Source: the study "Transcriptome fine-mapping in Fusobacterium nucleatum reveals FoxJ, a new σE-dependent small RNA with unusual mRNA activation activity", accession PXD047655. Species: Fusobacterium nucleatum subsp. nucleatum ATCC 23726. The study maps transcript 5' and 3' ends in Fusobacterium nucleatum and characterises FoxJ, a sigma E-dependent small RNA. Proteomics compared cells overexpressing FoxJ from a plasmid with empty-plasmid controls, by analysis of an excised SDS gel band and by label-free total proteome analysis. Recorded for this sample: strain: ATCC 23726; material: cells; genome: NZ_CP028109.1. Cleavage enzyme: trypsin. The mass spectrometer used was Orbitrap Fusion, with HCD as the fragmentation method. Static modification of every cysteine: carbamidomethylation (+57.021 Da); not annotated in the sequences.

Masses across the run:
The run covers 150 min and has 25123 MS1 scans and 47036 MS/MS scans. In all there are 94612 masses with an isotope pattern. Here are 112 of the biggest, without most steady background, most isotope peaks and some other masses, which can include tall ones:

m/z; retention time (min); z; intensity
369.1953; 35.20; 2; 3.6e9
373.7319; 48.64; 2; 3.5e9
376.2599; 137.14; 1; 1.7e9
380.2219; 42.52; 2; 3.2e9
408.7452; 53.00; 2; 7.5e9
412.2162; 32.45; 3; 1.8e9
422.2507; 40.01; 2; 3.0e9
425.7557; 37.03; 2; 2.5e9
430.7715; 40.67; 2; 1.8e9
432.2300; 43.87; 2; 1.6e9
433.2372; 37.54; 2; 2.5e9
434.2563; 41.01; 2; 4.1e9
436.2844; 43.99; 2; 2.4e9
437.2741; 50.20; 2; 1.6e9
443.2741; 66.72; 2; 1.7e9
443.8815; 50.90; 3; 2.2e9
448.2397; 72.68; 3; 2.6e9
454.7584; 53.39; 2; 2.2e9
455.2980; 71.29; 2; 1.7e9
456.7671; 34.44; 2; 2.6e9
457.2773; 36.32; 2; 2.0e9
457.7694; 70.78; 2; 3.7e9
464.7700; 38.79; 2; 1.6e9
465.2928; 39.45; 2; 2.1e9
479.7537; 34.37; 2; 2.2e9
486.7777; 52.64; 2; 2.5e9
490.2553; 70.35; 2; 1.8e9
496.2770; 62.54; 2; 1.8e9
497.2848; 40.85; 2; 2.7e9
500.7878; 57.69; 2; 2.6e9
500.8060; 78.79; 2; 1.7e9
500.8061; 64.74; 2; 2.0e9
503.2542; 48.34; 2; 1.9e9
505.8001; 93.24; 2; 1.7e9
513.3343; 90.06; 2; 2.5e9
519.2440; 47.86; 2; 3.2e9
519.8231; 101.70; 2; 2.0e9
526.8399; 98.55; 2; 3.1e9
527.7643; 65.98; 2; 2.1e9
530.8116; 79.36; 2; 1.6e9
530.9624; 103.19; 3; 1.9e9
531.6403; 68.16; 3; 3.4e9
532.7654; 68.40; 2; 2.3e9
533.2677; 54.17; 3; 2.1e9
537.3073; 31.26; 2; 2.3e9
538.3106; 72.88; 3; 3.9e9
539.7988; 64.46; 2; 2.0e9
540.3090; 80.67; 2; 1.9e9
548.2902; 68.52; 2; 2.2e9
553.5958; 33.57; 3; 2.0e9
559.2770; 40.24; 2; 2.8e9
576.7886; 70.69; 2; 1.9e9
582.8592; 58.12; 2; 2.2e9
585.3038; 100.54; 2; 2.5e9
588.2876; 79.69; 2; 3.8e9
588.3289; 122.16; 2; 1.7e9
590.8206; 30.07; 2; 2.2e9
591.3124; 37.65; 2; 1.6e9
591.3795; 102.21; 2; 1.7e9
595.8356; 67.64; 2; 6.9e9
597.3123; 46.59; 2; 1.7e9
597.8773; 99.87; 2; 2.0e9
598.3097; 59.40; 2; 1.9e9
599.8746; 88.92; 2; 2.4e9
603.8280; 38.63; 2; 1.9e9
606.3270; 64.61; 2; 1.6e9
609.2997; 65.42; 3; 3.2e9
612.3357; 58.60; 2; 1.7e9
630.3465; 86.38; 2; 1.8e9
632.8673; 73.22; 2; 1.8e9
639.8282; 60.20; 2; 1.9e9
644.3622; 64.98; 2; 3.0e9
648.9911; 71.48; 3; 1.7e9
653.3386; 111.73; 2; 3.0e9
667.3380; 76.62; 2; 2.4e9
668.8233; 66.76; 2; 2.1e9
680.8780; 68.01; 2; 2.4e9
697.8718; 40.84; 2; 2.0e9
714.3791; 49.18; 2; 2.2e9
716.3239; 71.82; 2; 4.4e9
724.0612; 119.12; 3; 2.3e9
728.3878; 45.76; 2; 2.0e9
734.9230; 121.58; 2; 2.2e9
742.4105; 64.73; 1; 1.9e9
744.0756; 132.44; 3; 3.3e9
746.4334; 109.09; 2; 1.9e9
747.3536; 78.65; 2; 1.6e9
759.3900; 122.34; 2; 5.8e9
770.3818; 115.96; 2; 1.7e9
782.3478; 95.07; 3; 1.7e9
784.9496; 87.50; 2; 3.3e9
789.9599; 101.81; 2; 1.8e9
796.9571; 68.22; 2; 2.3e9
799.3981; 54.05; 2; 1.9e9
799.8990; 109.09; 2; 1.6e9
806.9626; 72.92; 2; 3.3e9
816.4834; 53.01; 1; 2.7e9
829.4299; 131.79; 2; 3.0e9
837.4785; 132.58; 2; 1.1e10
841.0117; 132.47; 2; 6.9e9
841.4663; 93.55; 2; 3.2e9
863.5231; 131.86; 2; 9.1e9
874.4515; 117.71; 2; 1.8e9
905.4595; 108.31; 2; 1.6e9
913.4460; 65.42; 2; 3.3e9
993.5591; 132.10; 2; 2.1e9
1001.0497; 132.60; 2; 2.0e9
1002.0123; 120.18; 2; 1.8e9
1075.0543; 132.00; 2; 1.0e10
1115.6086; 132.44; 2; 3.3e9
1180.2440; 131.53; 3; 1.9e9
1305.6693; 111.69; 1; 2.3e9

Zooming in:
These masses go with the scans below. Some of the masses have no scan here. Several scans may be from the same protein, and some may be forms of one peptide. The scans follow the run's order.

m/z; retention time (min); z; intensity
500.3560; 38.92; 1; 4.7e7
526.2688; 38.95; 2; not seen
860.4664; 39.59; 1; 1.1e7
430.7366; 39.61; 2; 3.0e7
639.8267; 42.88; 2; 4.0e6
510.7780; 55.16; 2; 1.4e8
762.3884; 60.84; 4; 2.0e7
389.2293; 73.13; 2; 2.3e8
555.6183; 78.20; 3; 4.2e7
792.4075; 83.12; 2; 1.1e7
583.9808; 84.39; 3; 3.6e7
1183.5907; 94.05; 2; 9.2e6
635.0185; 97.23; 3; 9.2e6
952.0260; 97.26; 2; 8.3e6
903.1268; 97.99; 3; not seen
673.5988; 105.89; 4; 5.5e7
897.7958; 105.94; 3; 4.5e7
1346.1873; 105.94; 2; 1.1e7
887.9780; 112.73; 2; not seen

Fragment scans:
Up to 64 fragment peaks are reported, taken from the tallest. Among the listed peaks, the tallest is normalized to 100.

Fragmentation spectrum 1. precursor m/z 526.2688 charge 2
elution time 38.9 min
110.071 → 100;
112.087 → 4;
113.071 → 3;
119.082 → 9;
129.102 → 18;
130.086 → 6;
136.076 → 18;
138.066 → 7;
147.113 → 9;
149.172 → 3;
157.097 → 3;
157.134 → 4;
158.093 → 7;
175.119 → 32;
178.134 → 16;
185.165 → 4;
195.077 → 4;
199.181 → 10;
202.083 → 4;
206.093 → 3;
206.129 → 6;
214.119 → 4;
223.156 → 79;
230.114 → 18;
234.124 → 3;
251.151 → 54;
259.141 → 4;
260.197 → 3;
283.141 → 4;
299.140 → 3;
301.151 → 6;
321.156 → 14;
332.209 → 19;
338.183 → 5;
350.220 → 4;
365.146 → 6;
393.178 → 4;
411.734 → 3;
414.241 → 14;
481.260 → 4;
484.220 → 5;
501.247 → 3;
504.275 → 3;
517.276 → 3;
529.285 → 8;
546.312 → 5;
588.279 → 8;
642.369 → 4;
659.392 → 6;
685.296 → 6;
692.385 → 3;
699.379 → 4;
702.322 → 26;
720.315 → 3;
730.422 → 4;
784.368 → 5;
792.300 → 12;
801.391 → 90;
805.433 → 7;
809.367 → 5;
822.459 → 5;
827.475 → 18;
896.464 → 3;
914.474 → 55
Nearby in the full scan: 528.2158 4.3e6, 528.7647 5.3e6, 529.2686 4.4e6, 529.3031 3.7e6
Fragment annotation:
ion	m/z
Imm-H	110.07
Imm-R-NH3	112.09
Imm-Y	136.08
y1-NH3	158.09
y1	175.12
internal NS	202.08
internal VN	214.12
a2	223.16
b2	251.15
internal VNS-H2O	283.14
internal VNS	301.15
y2-NH3	321.16
b3-H2O	332.21
y2	338.18
b3	350.22
internal NSY	365.15
y3-NH3	484.22
y3	501.25
y4	588.28
y5-NH3	685.30
y5	702.32
y6-NH3	784.37
y6	801.39
y7-H2O	896.46
y7	914.47
Suggested sequence: HLVNSYYR (0.99)
Source protein: FCD domain protein (HMPREF0397_1554, D5REB9)

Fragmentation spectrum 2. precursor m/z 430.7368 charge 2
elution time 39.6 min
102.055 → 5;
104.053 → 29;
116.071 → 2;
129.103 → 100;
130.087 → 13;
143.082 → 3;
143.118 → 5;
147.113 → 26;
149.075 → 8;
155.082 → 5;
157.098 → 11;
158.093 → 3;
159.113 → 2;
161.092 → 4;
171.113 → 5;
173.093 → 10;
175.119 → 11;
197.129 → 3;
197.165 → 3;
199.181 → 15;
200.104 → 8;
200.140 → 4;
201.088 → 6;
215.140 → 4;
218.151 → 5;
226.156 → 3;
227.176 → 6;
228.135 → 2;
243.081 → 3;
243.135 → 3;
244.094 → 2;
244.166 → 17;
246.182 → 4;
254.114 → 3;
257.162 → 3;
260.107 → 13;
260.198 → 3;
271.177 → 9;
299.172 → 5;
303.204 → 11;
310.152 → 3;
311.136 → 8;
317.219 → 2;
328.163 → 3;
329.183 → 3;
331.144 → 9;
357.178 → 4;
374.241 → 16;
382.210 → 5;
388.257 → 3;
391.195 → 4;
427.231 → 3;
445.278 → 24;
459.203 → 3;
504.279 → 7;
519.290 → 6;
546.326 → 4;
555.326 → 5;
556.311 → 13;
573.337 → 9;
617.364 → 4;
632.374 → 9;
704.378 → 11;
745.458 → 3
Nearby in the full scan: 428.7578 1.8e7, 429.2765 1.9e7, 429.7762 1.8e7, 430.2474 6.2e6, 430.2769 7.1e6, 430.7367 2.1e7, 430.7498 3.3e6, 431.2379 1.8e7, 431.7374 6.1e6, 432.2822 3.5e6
Fragment annotation:
ion	m/z
Imm-M	104.05
a2	129.10
y1-NH3	130.09
internal AA	143.08
y1	147.11
b2	157.10
internal QA	200.10
internal AGV	228.14
y2	246.18
internal MQ	260.11
internal AAGV	299.17
y3	303.20
internal QAAG	328.16
internal MQA	331.14
y4	374.24
y5	445.28
y6-NH3	556.31
y6	573.34
y7	704.38
Suggested sequence: GVMQAAGVK (0.99)
Source protein: RNA-binding protein KhpA (khpA, D5RFY4)

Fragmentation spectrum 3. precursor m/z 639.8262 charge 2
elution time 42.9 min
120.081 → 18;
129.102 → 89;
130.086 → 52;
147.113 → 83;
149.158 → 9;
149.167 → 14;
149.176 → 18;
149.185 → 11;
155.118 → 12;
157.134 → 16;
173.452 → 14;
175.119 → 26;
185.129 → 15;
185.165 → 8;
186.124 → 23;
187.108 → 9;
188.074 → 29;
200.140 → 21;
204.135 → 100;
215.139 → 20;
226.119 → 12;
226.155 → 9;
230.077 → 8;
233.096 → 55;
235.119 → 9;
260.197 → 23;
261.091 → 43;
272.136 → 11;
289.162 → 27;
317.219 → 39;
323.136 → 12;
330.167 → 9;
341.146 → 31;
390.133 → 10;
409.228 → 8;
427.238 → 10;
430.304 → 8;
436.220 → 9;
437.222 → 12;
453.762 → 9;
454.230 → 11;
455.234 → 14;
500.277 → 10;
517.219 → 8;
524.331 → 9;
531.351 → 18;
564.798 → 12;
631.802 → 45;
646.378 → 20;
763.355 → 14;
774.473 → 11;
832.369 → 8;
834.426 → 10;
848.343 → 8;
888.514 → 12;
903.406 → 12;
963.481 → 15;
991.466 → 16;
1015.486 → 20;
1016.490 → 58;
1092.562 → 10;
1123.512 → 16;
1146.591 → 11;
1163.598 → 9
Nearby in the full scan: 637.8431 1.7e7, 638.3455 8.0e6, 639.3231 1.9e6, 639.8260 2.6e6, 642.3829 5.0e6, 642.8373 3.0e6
Fragment annotation:
ion	m/z
y1-H2O	129.10
y1-NH3	130.09
y1	147.11
y2-H2O	186.12
y2-NH3	187.11
y2	204.14
a2	233.10
b2	261.09
y3	317.22
internal DTL	330.17
b3	390.13
y4	430.30
y9-H2O^2+	500.28
y5	531.35
y10-H2O^2+	564.80
y6	646.38
y7	774.47
b7	848.34
y8	888.51
y10	1146.59
Suggested sequence: MEENKDTLLGK with an M+1 precursor (0.99)
Source protein: FCD domain protein (HMPREF0397_1554, D5REB9)

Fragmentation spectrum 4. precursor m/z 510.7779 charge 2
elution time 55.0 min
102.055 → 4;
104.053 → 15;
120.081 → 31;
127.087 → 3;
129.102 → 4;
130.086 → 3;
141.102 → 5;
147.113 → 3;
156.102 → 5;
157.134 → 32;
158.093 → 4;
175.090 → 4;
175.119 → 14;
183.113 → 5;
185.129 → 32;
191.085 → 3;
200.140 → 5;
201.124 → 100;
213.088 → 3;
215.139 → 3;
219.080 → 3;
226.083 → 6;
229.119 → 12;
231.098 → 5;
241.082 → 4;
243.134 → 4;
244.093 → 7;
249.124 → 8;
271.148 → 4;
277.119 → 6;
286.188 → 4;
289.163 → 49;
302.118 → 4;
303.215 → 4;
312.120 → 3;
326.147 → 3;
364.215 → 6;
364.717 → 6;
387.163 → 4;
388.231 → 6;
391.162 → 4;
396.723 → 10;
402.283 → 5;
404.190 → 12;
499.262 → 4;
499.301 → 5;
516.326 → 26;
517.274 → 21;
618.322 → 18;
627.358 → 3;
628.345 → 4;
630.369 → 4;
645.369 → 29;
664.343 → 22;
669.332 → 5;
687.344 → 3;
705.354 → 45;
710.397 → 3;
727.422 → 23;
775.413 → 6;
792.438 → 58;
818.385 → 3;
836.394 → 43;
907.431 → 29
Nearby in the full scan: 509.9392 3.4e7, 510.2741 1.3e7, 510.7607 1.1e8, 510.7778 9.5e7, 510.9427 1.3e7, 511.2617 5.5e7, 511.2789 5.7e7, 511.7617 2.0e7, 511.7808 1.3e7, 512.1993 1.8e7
Fragment annotation:
ion	m/z
Imm-E	102.06
Imm-F	120.08
y1-H2O	129.10
y1-NH3	130.09
y1	147.11
a2	201.12
b2	229.12
y2-NH3	286.19
y2	303.22
internal FEN	391.16
y6^2+	396.72
y3	402.28
internal ENVR	499.26
y4-NH3	499.30
y4	516.33
y5-H2O	627.36
y5-NH3	628.35
y5	645.37
y6-NH3	775.41
y6	792.44
Suggested sequence: DIFENVRK (0.99)
Source protein: Histidine ammonia-lyase 1 (hutH1, Q8RFC2)
Probably mixed in: IAMSTLDGGR, charge 2, m/z 510.76; its peaks: y1 175.12, b2 185.13, y3 289.16, y4 404.19, y5 517.27, y6 618.32, y7 705.35, y8 836.39, y9 907.43

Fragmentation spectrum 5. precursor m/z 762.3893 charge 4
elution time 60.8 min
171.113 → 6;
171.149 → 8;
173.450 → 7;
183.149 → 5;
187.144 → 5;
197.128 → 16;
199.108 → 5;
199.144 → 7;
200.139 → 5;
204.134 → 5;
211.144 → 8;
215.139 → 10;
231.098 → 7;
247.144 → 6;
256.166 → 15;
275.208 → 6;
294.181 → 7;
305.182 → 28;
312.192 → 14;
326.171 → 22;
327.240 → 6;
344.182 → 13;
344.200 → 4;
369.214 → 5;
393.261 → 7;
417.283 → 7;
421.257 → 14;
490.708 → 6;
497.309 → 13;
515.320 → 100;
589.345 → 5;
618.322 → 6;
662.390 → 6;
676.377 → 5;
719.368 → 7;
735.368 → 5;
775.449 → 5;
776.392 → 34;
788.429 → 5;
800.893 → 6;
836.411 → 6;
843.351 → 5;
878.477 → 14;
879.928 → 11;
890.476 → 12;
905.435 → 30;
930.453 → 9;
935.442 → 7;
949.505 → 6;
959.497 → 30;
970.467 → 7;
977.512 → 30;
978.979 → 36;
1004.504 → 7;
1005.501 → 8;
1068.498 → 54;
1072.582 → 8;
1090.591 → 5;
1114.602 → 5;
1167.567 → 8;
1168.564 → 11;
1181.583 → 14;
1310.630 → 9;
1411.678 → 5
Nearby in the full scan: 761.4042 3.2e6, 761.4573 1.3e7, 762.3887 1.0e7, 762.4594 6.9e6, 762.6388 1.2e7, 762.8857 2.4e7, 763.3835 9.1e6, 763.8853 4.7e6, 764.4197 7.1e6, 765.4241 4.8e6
Fragment annotation:
ion	m/z
y2	275.21
internal IPT-H2O	294.18
internal IPT	312.19
a4	393.26
y4	417.28
b4	421.26
b6	589.35
b7	676.38
b8	775.45
y15^2+	800.89
y16^2+	836.41
y9	878.48
y17^2+	879.93
b9	890.48
y18^2+	930.45
b10-H2O	959.50
y19-NH3^2+	970.47
b10	977.51
y19^2+	978.98
b11-H2O	1072.58
b11	1090.59
y11	1114.60
Suggested sequence: VLAHPASVDSIPTSANQEDHVSMGSVAAKK (0.99)
Source protein: Histidine ammonia-lyase 1 (hutH1, Q8RFC2)
Probably mixed in: ITEIYEGTSEVQR, charge 2, m/z 762.88; its peaks: b2 215.14, b3 344.18, y5 618.32, y6 719.37, y7 776.39, y8 905.44, y9 1068.50, y10 1181.58, y11 1310.63, y12 1411.68

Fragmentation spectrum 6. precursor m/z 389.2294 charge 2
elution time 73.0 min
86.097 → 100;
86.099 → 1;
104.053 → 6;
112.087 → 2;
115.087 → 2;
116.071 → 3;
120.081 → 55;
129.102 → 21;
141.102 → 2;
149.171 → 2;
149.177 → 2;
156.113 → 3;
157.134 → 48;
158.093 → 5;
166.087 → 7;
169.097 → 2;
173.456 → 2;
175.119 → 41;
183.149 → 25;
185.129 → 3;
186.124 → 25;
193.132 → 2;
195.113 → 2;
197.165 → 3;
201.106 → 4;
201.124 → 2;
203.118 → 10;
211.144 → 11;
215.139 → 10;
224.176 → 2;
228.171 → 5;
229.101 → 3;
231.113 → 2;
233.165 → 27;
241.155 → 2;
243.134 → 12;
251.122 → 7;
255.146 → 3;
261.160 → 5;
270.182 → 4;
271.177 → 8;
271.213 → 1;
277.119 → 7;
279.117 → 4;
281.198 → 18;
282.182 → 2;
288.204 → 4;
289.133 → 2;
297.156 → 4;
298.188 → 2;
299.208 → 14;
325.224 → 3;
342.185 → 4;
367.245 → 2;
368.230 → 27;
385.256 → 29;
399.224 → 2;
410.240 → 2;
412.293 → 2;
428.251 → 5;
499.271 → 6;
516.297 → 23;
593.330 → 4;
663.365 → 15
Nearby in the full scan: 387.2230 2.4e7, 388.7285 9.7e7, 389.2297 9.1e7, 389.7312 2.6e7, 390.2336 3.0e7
Fragment annotation:
ion	m/z
Imm-L/I	86.10
Imm-F	120.08
a2	157.13
y1	166.09
b2	185.13
b5-H2O^2+	233.17
y2-H2O	277.12
internal IGK	299.21
internal IGKL	412.29
internal GKLE	428.25
y5	593.33
Suggested sequence: AIGKLEF (0.45)
Source protein: Histidine ammonia-lyase 1 (hutH1, Q8RFC2), if the peptide is right

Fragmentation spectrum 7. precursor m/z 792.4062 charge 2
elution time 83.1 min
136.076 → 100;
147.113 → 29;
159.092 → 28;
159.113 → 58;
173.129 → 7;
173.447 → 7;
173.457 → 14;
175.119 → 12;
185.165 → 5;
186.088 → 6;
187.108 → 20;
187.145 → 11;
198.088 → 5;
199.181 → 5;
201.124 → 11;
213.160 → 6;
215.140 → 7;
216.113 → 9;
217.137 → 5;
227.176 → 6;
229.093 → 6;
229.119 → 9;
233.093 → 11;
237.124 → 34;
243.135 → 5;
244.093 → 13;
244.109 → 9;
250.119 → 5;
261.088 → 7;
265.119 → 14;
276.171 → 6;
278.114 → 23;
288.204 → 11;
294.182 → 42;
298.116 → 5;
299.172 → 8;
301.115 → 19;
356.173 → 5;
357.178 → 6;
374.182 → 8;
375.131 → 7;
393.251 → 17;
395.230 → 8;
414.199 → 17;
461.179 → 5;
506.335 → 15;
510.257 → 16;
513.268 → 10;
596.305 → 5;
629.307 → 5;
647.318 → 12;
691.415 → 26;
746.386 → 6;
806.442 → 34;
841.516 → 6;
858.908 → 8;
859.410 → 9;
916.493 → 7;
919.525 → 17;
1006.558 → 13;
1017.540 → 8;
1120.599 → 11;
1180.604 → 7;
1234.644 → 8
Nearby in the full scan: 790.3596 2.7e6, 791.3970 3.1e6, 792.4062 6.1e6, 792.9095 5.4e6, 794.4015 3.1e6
Fragment annotation:
ion	m/z
Imm-Y	136.08
y1	147.11
a2	159.11
internal SI-CO	173.13
internal LV-CO	185.17
internal GQ	186.09
b2	187.11
internal SI	201.12
internal LV	213.16
internal NN	229.09
internal ID	229.12
internal YN-CO	250.12
y2-H2O	276.17
internal YN	278.11
y2	294.18
internal GQL	299.17
internal DGQ	301.12
y3	393.25
internal IDGQ	414.20
y4	506.34
y6	691.42
y7	806.44
y8	919.53
y9	1006.56
y10	1120.60
y11	1234.64
Suggested sequence: SVYNNSIDGQLVFK (0.99)
Source protein: FCD domain protein (HMPREF0397_1554, D5REB9)

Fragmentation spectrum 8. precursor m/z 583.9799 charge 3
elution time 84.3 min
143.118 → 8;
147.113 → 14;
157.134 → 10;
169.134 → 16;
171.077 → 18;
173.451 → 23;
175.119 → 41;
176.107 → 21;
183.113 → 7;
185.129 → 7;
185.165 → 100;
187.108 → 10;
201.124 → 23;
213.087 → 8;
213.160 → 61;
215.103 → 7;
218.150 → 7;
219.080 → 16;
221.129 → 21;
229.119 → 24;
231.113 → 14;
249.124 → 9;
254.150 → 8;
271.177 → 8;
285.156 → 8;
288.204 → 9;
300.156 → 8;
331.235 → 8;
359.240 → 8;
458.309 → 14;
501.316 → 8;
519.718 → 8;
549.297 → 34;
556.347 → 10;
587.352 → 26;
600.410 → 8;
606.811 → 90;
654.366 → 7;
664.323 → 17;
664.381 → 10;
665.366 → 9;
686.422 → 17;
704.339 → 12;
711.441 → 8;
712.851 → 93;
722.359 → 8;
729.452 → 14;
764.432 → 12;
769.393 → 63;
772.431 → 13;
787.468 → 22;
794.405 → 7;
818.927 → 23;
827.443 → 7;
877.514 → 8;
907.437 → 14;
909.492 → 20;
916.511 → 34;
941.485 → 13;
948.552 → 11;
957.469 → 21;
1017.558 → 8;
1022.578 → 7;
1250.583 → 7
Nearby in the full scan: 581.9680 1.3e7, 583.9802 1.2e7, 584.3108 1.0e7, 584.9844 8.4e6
Fragment annotation:
ion	m/z
y1	175.12
a2	185.17
internal PD	213.09
b2	213.16
y2-NH3	271.18
y2	288.20
y4	501.32
y8^2+	549.30
y9^2+	606.81
y10^2+	664.32
y5	664.38
y11-NH3^2+	704.34
y11^2+	712.85
y12^2+	769.39
y13^2+	818.93
y6	827.44
y7	941.49
Suggested sequence: IVLPDDRNYYNVLR (0.99)
Source protein: NAD kinase (nadK, Q8RGM4)
Probably mixed in: IDVESEQALVENFKK, charge 3, m/z 583.64; its peaks: y1 147.11, b2 229.12, y5 665.37, y6 764.43, y7 877.51, y8 948.55

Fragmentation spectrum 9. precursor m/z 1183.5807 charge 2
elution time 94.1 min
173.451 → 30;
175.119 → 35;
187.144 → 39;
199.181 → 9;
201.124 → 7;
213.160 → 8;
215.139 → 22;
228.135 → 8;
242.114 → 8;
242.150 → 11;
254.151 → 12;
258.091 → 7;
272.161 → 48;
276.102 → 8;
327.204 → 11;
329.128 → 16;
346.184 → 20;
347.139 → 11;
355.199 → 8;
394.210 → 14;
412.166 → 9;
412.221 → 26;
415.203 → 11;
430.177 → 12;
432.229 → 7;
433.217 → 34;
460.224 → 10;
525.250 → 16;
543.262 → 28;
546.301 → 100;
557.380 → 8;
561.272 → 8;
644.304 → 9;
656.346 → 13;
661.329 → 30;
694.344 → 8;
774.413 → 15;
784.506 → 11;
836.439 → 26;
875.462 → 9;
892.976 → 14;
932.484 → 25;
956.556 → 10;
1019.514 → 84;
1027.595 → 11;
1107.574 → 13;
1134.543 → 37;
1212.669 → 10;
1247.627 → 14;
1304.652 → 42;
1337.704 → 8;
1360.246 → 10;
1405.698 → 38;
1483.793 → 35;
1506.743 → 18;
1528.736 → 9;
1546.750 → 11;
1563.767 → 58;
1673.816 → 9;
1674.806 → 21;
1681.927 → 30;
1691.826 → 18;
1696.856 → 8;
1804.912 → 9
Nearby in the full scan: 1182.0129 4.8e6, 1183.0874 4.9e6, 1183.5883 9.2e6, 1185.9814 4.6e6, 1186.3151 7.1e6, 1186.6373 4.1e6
Fragment annotation: no assignments
Suggested sequence: no peptide assigned

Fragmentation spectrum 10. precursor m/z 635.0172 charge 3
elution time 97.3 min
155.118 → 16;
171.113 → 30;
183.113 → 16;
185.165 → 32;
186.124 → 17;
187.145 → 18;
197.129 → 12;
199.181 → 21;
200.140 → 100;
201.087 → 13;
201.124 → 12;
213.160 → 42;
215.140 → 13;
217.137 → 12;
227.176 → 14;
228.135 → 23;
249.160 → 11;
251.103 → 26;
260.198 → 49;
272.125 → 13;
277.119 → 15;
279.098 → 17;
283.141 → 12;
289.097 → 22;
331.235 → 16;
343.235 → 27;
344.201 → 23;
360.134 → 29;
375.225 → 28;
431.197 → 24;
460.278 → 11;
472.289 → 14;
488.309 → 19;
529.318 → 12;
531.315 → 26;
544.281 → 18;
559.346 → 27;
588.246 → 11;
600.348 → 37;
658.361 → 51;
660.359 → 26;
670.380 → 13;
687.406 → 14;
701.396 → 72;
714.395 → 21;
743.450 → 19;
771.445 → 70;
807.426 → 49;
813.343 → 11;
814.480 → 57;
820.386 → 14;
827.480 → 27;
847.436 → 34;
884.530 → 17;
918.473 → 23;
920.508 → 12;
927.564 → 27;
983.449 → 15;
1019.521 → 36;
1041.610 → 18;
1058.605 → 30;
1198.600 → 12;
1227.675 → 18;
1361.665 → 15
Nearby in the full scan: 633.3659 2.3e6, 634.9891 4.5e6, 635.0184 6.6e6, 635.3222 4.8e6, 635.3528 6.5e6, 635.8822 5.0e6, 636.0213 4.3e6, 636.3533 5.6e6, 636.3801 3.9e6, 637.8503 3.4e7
Fragment annotation:
ion	m/z
y2	260.20
internal ACQ	360.13
y3	375.23
internal IGME	431.20
y4	488.31
b5	529.32
y5	559.35
b6	658.36
y6-NH3	670.38
y6	687.41
a7	743.45
b7	771.45
y7	847.44
b8	884.53
y8	918.47
y9	1019.52
y11-H2O	1227.68
Suggested sequence: KVIGMELITACQAIDLK (0.99)
Source protein: Histidine ammonia-lyase 1 (hutH1, Q8RFC2)
Probably mixed in: VAADGKYDYIFEAEALK, charge 3, m/z 634.99; its peaks: b2 171.11, y3 331.24, y4 460.28, y5 531.32, y6 660.36, y7 807.43, b8 820.39, y8 920.51, b9 983.45, y10 1198.60, y11 1361.67

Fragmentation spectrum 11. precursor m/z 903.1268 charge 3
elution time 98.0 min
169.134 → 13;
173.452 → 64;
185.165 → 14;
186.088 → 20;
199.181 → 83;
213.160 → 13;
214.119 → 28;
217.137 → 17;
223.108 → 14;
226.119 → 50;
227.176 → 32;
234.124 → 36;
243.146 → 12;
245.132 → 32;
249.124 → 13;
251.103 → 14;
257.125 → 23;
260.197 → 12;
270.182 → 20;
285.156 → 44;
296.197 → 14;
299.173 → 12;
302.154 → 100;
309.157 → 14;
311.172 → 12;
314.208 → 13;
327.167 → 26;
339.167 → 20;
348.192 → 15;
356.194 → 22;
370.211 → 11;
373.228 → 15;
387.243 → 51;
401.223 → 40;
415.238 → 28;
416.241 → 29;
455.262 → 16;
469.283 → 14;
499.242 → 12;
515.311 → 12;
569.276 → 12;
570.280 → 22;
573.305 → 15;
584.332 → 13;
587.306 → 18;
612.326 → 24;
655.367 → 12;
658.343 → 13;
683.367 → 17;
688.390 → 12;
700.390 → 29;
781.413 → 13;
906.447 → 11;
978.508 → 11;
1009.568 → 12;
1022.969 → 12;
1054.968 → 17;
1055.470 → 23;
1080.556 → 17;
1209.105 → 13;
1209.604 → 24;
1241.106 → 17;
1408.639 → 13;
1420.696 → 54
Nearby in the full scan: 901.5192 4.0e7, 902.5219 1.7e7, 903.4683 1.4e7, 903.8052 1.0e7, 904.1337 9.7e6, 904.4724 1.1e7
Fragment annotation:
ion	m/z
a2	199.18
b2	227.18
y2	260.20
b3-H2O	296.20
b3	314.21
y6	688.39
b15^2+	906.45
y9	1009.57
y21-CH4SO^2+	1209.11
y21-CH4SO^2+ isotope	1209.60
y21^2+	1241.11
Suggested sequence: IISYVSEDRPM(ox)YIDIHAAEDLIK (0.90)
Source protein: Histidine ammonia-lyase 1 (hutH1, Q8RFC2)

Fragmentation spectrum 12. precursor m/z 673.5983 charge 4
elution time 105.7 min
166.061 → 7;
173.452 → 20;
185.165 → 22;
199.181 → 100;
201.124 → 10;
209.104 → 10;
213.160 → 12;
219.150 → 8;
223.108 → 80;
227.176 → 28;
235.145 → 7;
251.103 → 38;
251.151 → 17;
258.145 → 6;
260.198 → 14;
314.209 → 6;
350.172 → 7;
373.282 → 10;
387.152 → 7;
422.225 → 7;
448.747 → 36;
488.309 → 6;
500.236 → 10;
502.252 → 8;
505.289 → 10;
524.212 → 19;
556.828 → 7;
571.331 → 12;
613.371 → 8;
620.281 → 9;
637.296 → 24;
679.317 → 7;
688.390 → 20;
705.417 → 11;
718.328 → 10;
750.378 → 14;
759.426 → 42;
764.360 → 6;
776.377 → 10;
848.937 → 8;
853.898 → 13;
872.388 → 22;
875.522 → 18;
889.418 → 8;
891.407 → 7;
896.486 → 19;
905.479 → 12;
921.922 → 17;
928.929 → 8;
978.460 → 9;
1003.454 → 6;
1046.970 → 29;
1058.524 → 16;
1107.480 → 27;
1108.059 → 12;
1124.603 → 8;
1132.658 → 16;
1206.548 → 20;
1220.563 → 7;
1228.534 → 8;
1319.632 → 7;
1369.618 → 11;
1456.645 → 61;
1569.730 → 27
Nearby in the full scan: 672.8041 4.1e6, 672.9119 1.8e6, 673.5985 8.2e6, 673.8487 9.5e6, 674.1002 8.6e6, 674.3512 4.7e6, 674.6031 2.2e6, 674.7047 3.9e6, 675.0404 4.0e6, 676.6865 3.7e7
Against scan 11, this peptide measures about 15.99 Da lighter. The peaks in common include that scan's b2, b3, y2 and y6.
Fragment annotation:
ion	m/z
a2	199.18
b2	227.18
y2	260.20
b3	314.21
internal SYV	350.17
y3	373.28
internal AAED	387.15
y8^2+	448.75
y4	488.31
y9^2+	505.29
y6	688.39
y7	759.43
y8	896.49
y18^2+	1058.52
y19^2+	1108.06
y10	1124.60
Suggested sequence: IISYVSEDRPMYIDIHAAEDLIK (0.99)
Source protein: Histidine ammonia-lyase 1 (hutH1, Q8RFC2)

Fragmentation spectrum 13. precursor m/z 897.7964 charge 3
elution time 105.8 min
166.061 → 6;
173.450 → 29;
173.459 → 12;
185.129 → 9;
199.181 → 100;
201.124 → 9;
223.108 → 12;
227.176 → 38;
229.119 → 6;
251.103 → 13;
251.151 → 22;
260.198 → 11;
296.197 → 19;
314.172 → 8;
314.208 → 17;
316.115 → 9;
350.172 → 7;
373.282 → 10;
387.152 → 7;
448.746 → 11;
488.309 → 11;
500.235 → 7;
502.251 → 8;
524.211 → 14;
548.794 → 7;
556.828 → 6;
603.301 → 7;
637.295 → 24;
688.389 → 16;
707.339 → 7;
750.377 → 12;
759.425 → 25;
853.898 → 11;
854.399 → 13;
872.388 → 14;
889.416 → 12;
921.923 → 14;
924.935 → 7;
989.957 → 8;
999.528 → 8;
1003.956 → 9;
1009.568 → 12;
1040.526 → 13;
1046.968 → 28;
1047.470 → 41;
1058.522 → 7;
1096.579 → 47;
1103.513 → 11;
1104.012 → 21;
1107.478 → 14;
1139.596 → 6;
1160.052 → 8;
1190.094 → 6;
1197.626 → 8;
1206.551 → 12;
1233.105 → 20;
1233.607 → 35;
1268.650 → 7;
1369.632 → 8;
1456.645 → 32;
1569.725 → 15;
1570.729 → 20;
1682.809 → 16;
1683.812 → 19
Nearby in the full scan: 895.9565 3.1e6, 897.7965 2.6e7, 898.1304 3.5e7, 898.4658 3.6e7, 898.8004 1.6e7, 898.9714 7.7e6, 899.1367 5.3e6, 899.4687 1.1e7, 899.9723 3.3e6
Same neutral mass as scan 12, at another charge and at about the same time. The peaks in common include that scan's b3, y2, y3, y4, y6, y7, y8^2+ and y18^2+.
Fragment annotation:
ion	m/z
a2	199.18
b2	227.18
y2	260.20
b3-H2O	296.20
b3	314.21
internal AED	316.12
internal SYV	350.17
y3	373.28
internal AAED	387.15
y8^2+	448.75
y4	488.31
y6	688.39
y7	759.43
y9	1009.57
y18^2+	1058.52
b20^2+	1160.05
y21^2+	1233.11
y21^2+ isotope	1233.61
b14	1682.81
b14 isotope	1683.81
Suggested sequence: IISYVSEDRPMYIDIHAAEDLIK (0.90)
Source protein: Histidine ammonia-lyase 1 (hutH1, Q8RFC2)

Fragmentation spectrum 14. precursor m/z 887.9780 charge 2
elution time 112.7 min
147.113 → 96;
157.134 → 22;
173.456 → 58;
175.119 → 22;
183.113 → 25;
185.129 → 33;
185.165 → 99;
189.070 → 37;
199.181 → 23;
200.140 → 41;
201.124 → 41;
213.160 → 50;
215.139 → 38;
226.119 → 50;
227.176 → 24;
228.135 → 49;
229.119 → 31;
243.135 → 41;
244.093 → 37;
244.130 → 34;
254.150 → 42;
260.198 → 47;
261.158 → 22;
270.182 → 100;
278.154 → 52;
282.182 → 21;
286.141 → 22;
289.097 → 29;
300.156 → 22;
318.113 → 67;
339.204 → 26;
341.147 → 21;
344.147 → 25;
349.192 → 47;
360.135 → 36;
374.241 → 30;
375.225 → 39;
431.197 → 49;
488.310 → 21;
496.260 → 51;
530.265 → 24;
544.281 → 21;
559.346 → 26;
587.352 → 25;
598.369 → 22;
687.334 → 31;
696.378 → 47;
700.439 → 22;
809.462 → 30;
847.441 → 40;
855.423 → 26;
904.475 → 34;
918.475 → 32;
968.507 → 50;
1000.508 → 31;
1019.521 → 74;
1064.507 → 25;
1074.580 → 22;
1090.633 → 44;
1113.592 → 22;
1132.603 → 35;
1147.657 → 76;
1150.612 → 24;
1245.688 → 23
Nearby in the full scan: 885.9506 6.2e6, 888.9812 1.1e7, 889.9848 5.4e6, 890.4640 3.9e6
Relative to scan 10, this peptide measures about 128.09 Da lighter. The peaks in common include that scan's y2, y3, y4, y5, y7, y8 and y9. Shifted by that mass: scan 10's b6 to 530.27 (b5 here).
Fragment annotation:
ion	m/z
y1	147.11
a2	185.17
b2	213.16
y2	260.20
b3	270.18
internal AID	300.16
internal GME	318.11
internal ACQ	360.14
y3	375.23
internal IGME	431.20
y4	488.31
b5	530.27
y5	559.35
y7	847.44
y8	918.48
y9	1019.52
y10	1132.60
y11	1245.69
Suggested sequence: VIGMELITACQAIDLK (0.99)
Source protein: Histidine ammonia-lyase 1 (hutH1, Q8RFC2)

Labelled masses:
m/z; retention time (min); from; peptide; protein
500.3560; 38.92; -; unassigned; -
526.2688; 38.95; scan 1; HLVNSYYR; FCD domain protein (D5REB9)
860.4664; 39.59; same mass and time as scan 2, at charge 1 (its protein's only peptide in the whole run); GVMQAAGVK; khpA (rests on one peptide)
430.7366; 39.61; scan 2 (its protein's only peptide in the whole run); GVMQAAGVK; khpA (rests on one peptide)
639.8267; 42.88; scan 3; MEENKDTLLGK with an M+1 precursor; FCD domain protein (D5REB9)
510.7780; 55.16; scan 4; DIFENVRK; hutH1
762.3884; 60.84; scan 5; VLAHPASVDSIPTSANQEDHVSMGSVAAKK; hutH1
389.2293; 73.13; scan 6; AIGKLEF (only a guess); hutH1, if the peptide is right
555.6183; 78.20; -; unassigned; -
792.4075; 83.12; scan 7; SVYNNSIDGQLVFK; FCD domain protein (D5REB9)
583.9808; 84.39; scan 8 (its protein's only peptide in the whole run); IVLPDDRNYYNVLR; nadK (rests on one peptide)
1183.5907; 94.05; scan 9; unassigned; -
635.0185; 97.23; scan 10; KVIGMELITACQAIDLK; hutH1
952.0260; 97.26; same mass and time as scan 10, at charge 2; KVIGMELITACQAIDLK; hutH1
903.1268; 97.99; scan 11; IISYVSEDRPM(ox)YIDIHAAEDLIK; hutH1
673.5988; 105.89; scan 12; IISYVSEDRPMYIDIHAAEDLIK; hutH1
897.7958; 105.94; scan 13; IISYVSEDRPMYIDIHAAEDLIK; hutH1
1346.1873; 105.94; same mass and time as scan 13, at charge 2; IISYVSEDRPMYIDIHAAEDLIK; hutH1
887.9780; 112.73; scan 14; VIGMELITACQAIDLK; hutH1

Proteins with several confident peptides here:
- Scans 1, 3 and 7: 3 peptides of FCD domain protein (HMPREF0397_1554, D5REB9). These scans cover residues 1-11, 175-188 and 212-219 of its 235 residues.
- Scans 4, 5, 10, 11, 12, 13 and 14: 5 peptides of Histidine ammonia-lyase 1 (hutH1, Q8RFC2). These scans cover residues 402-431, 434-457 and 477-499 of its 516 residues. Scan 6 may belong here too.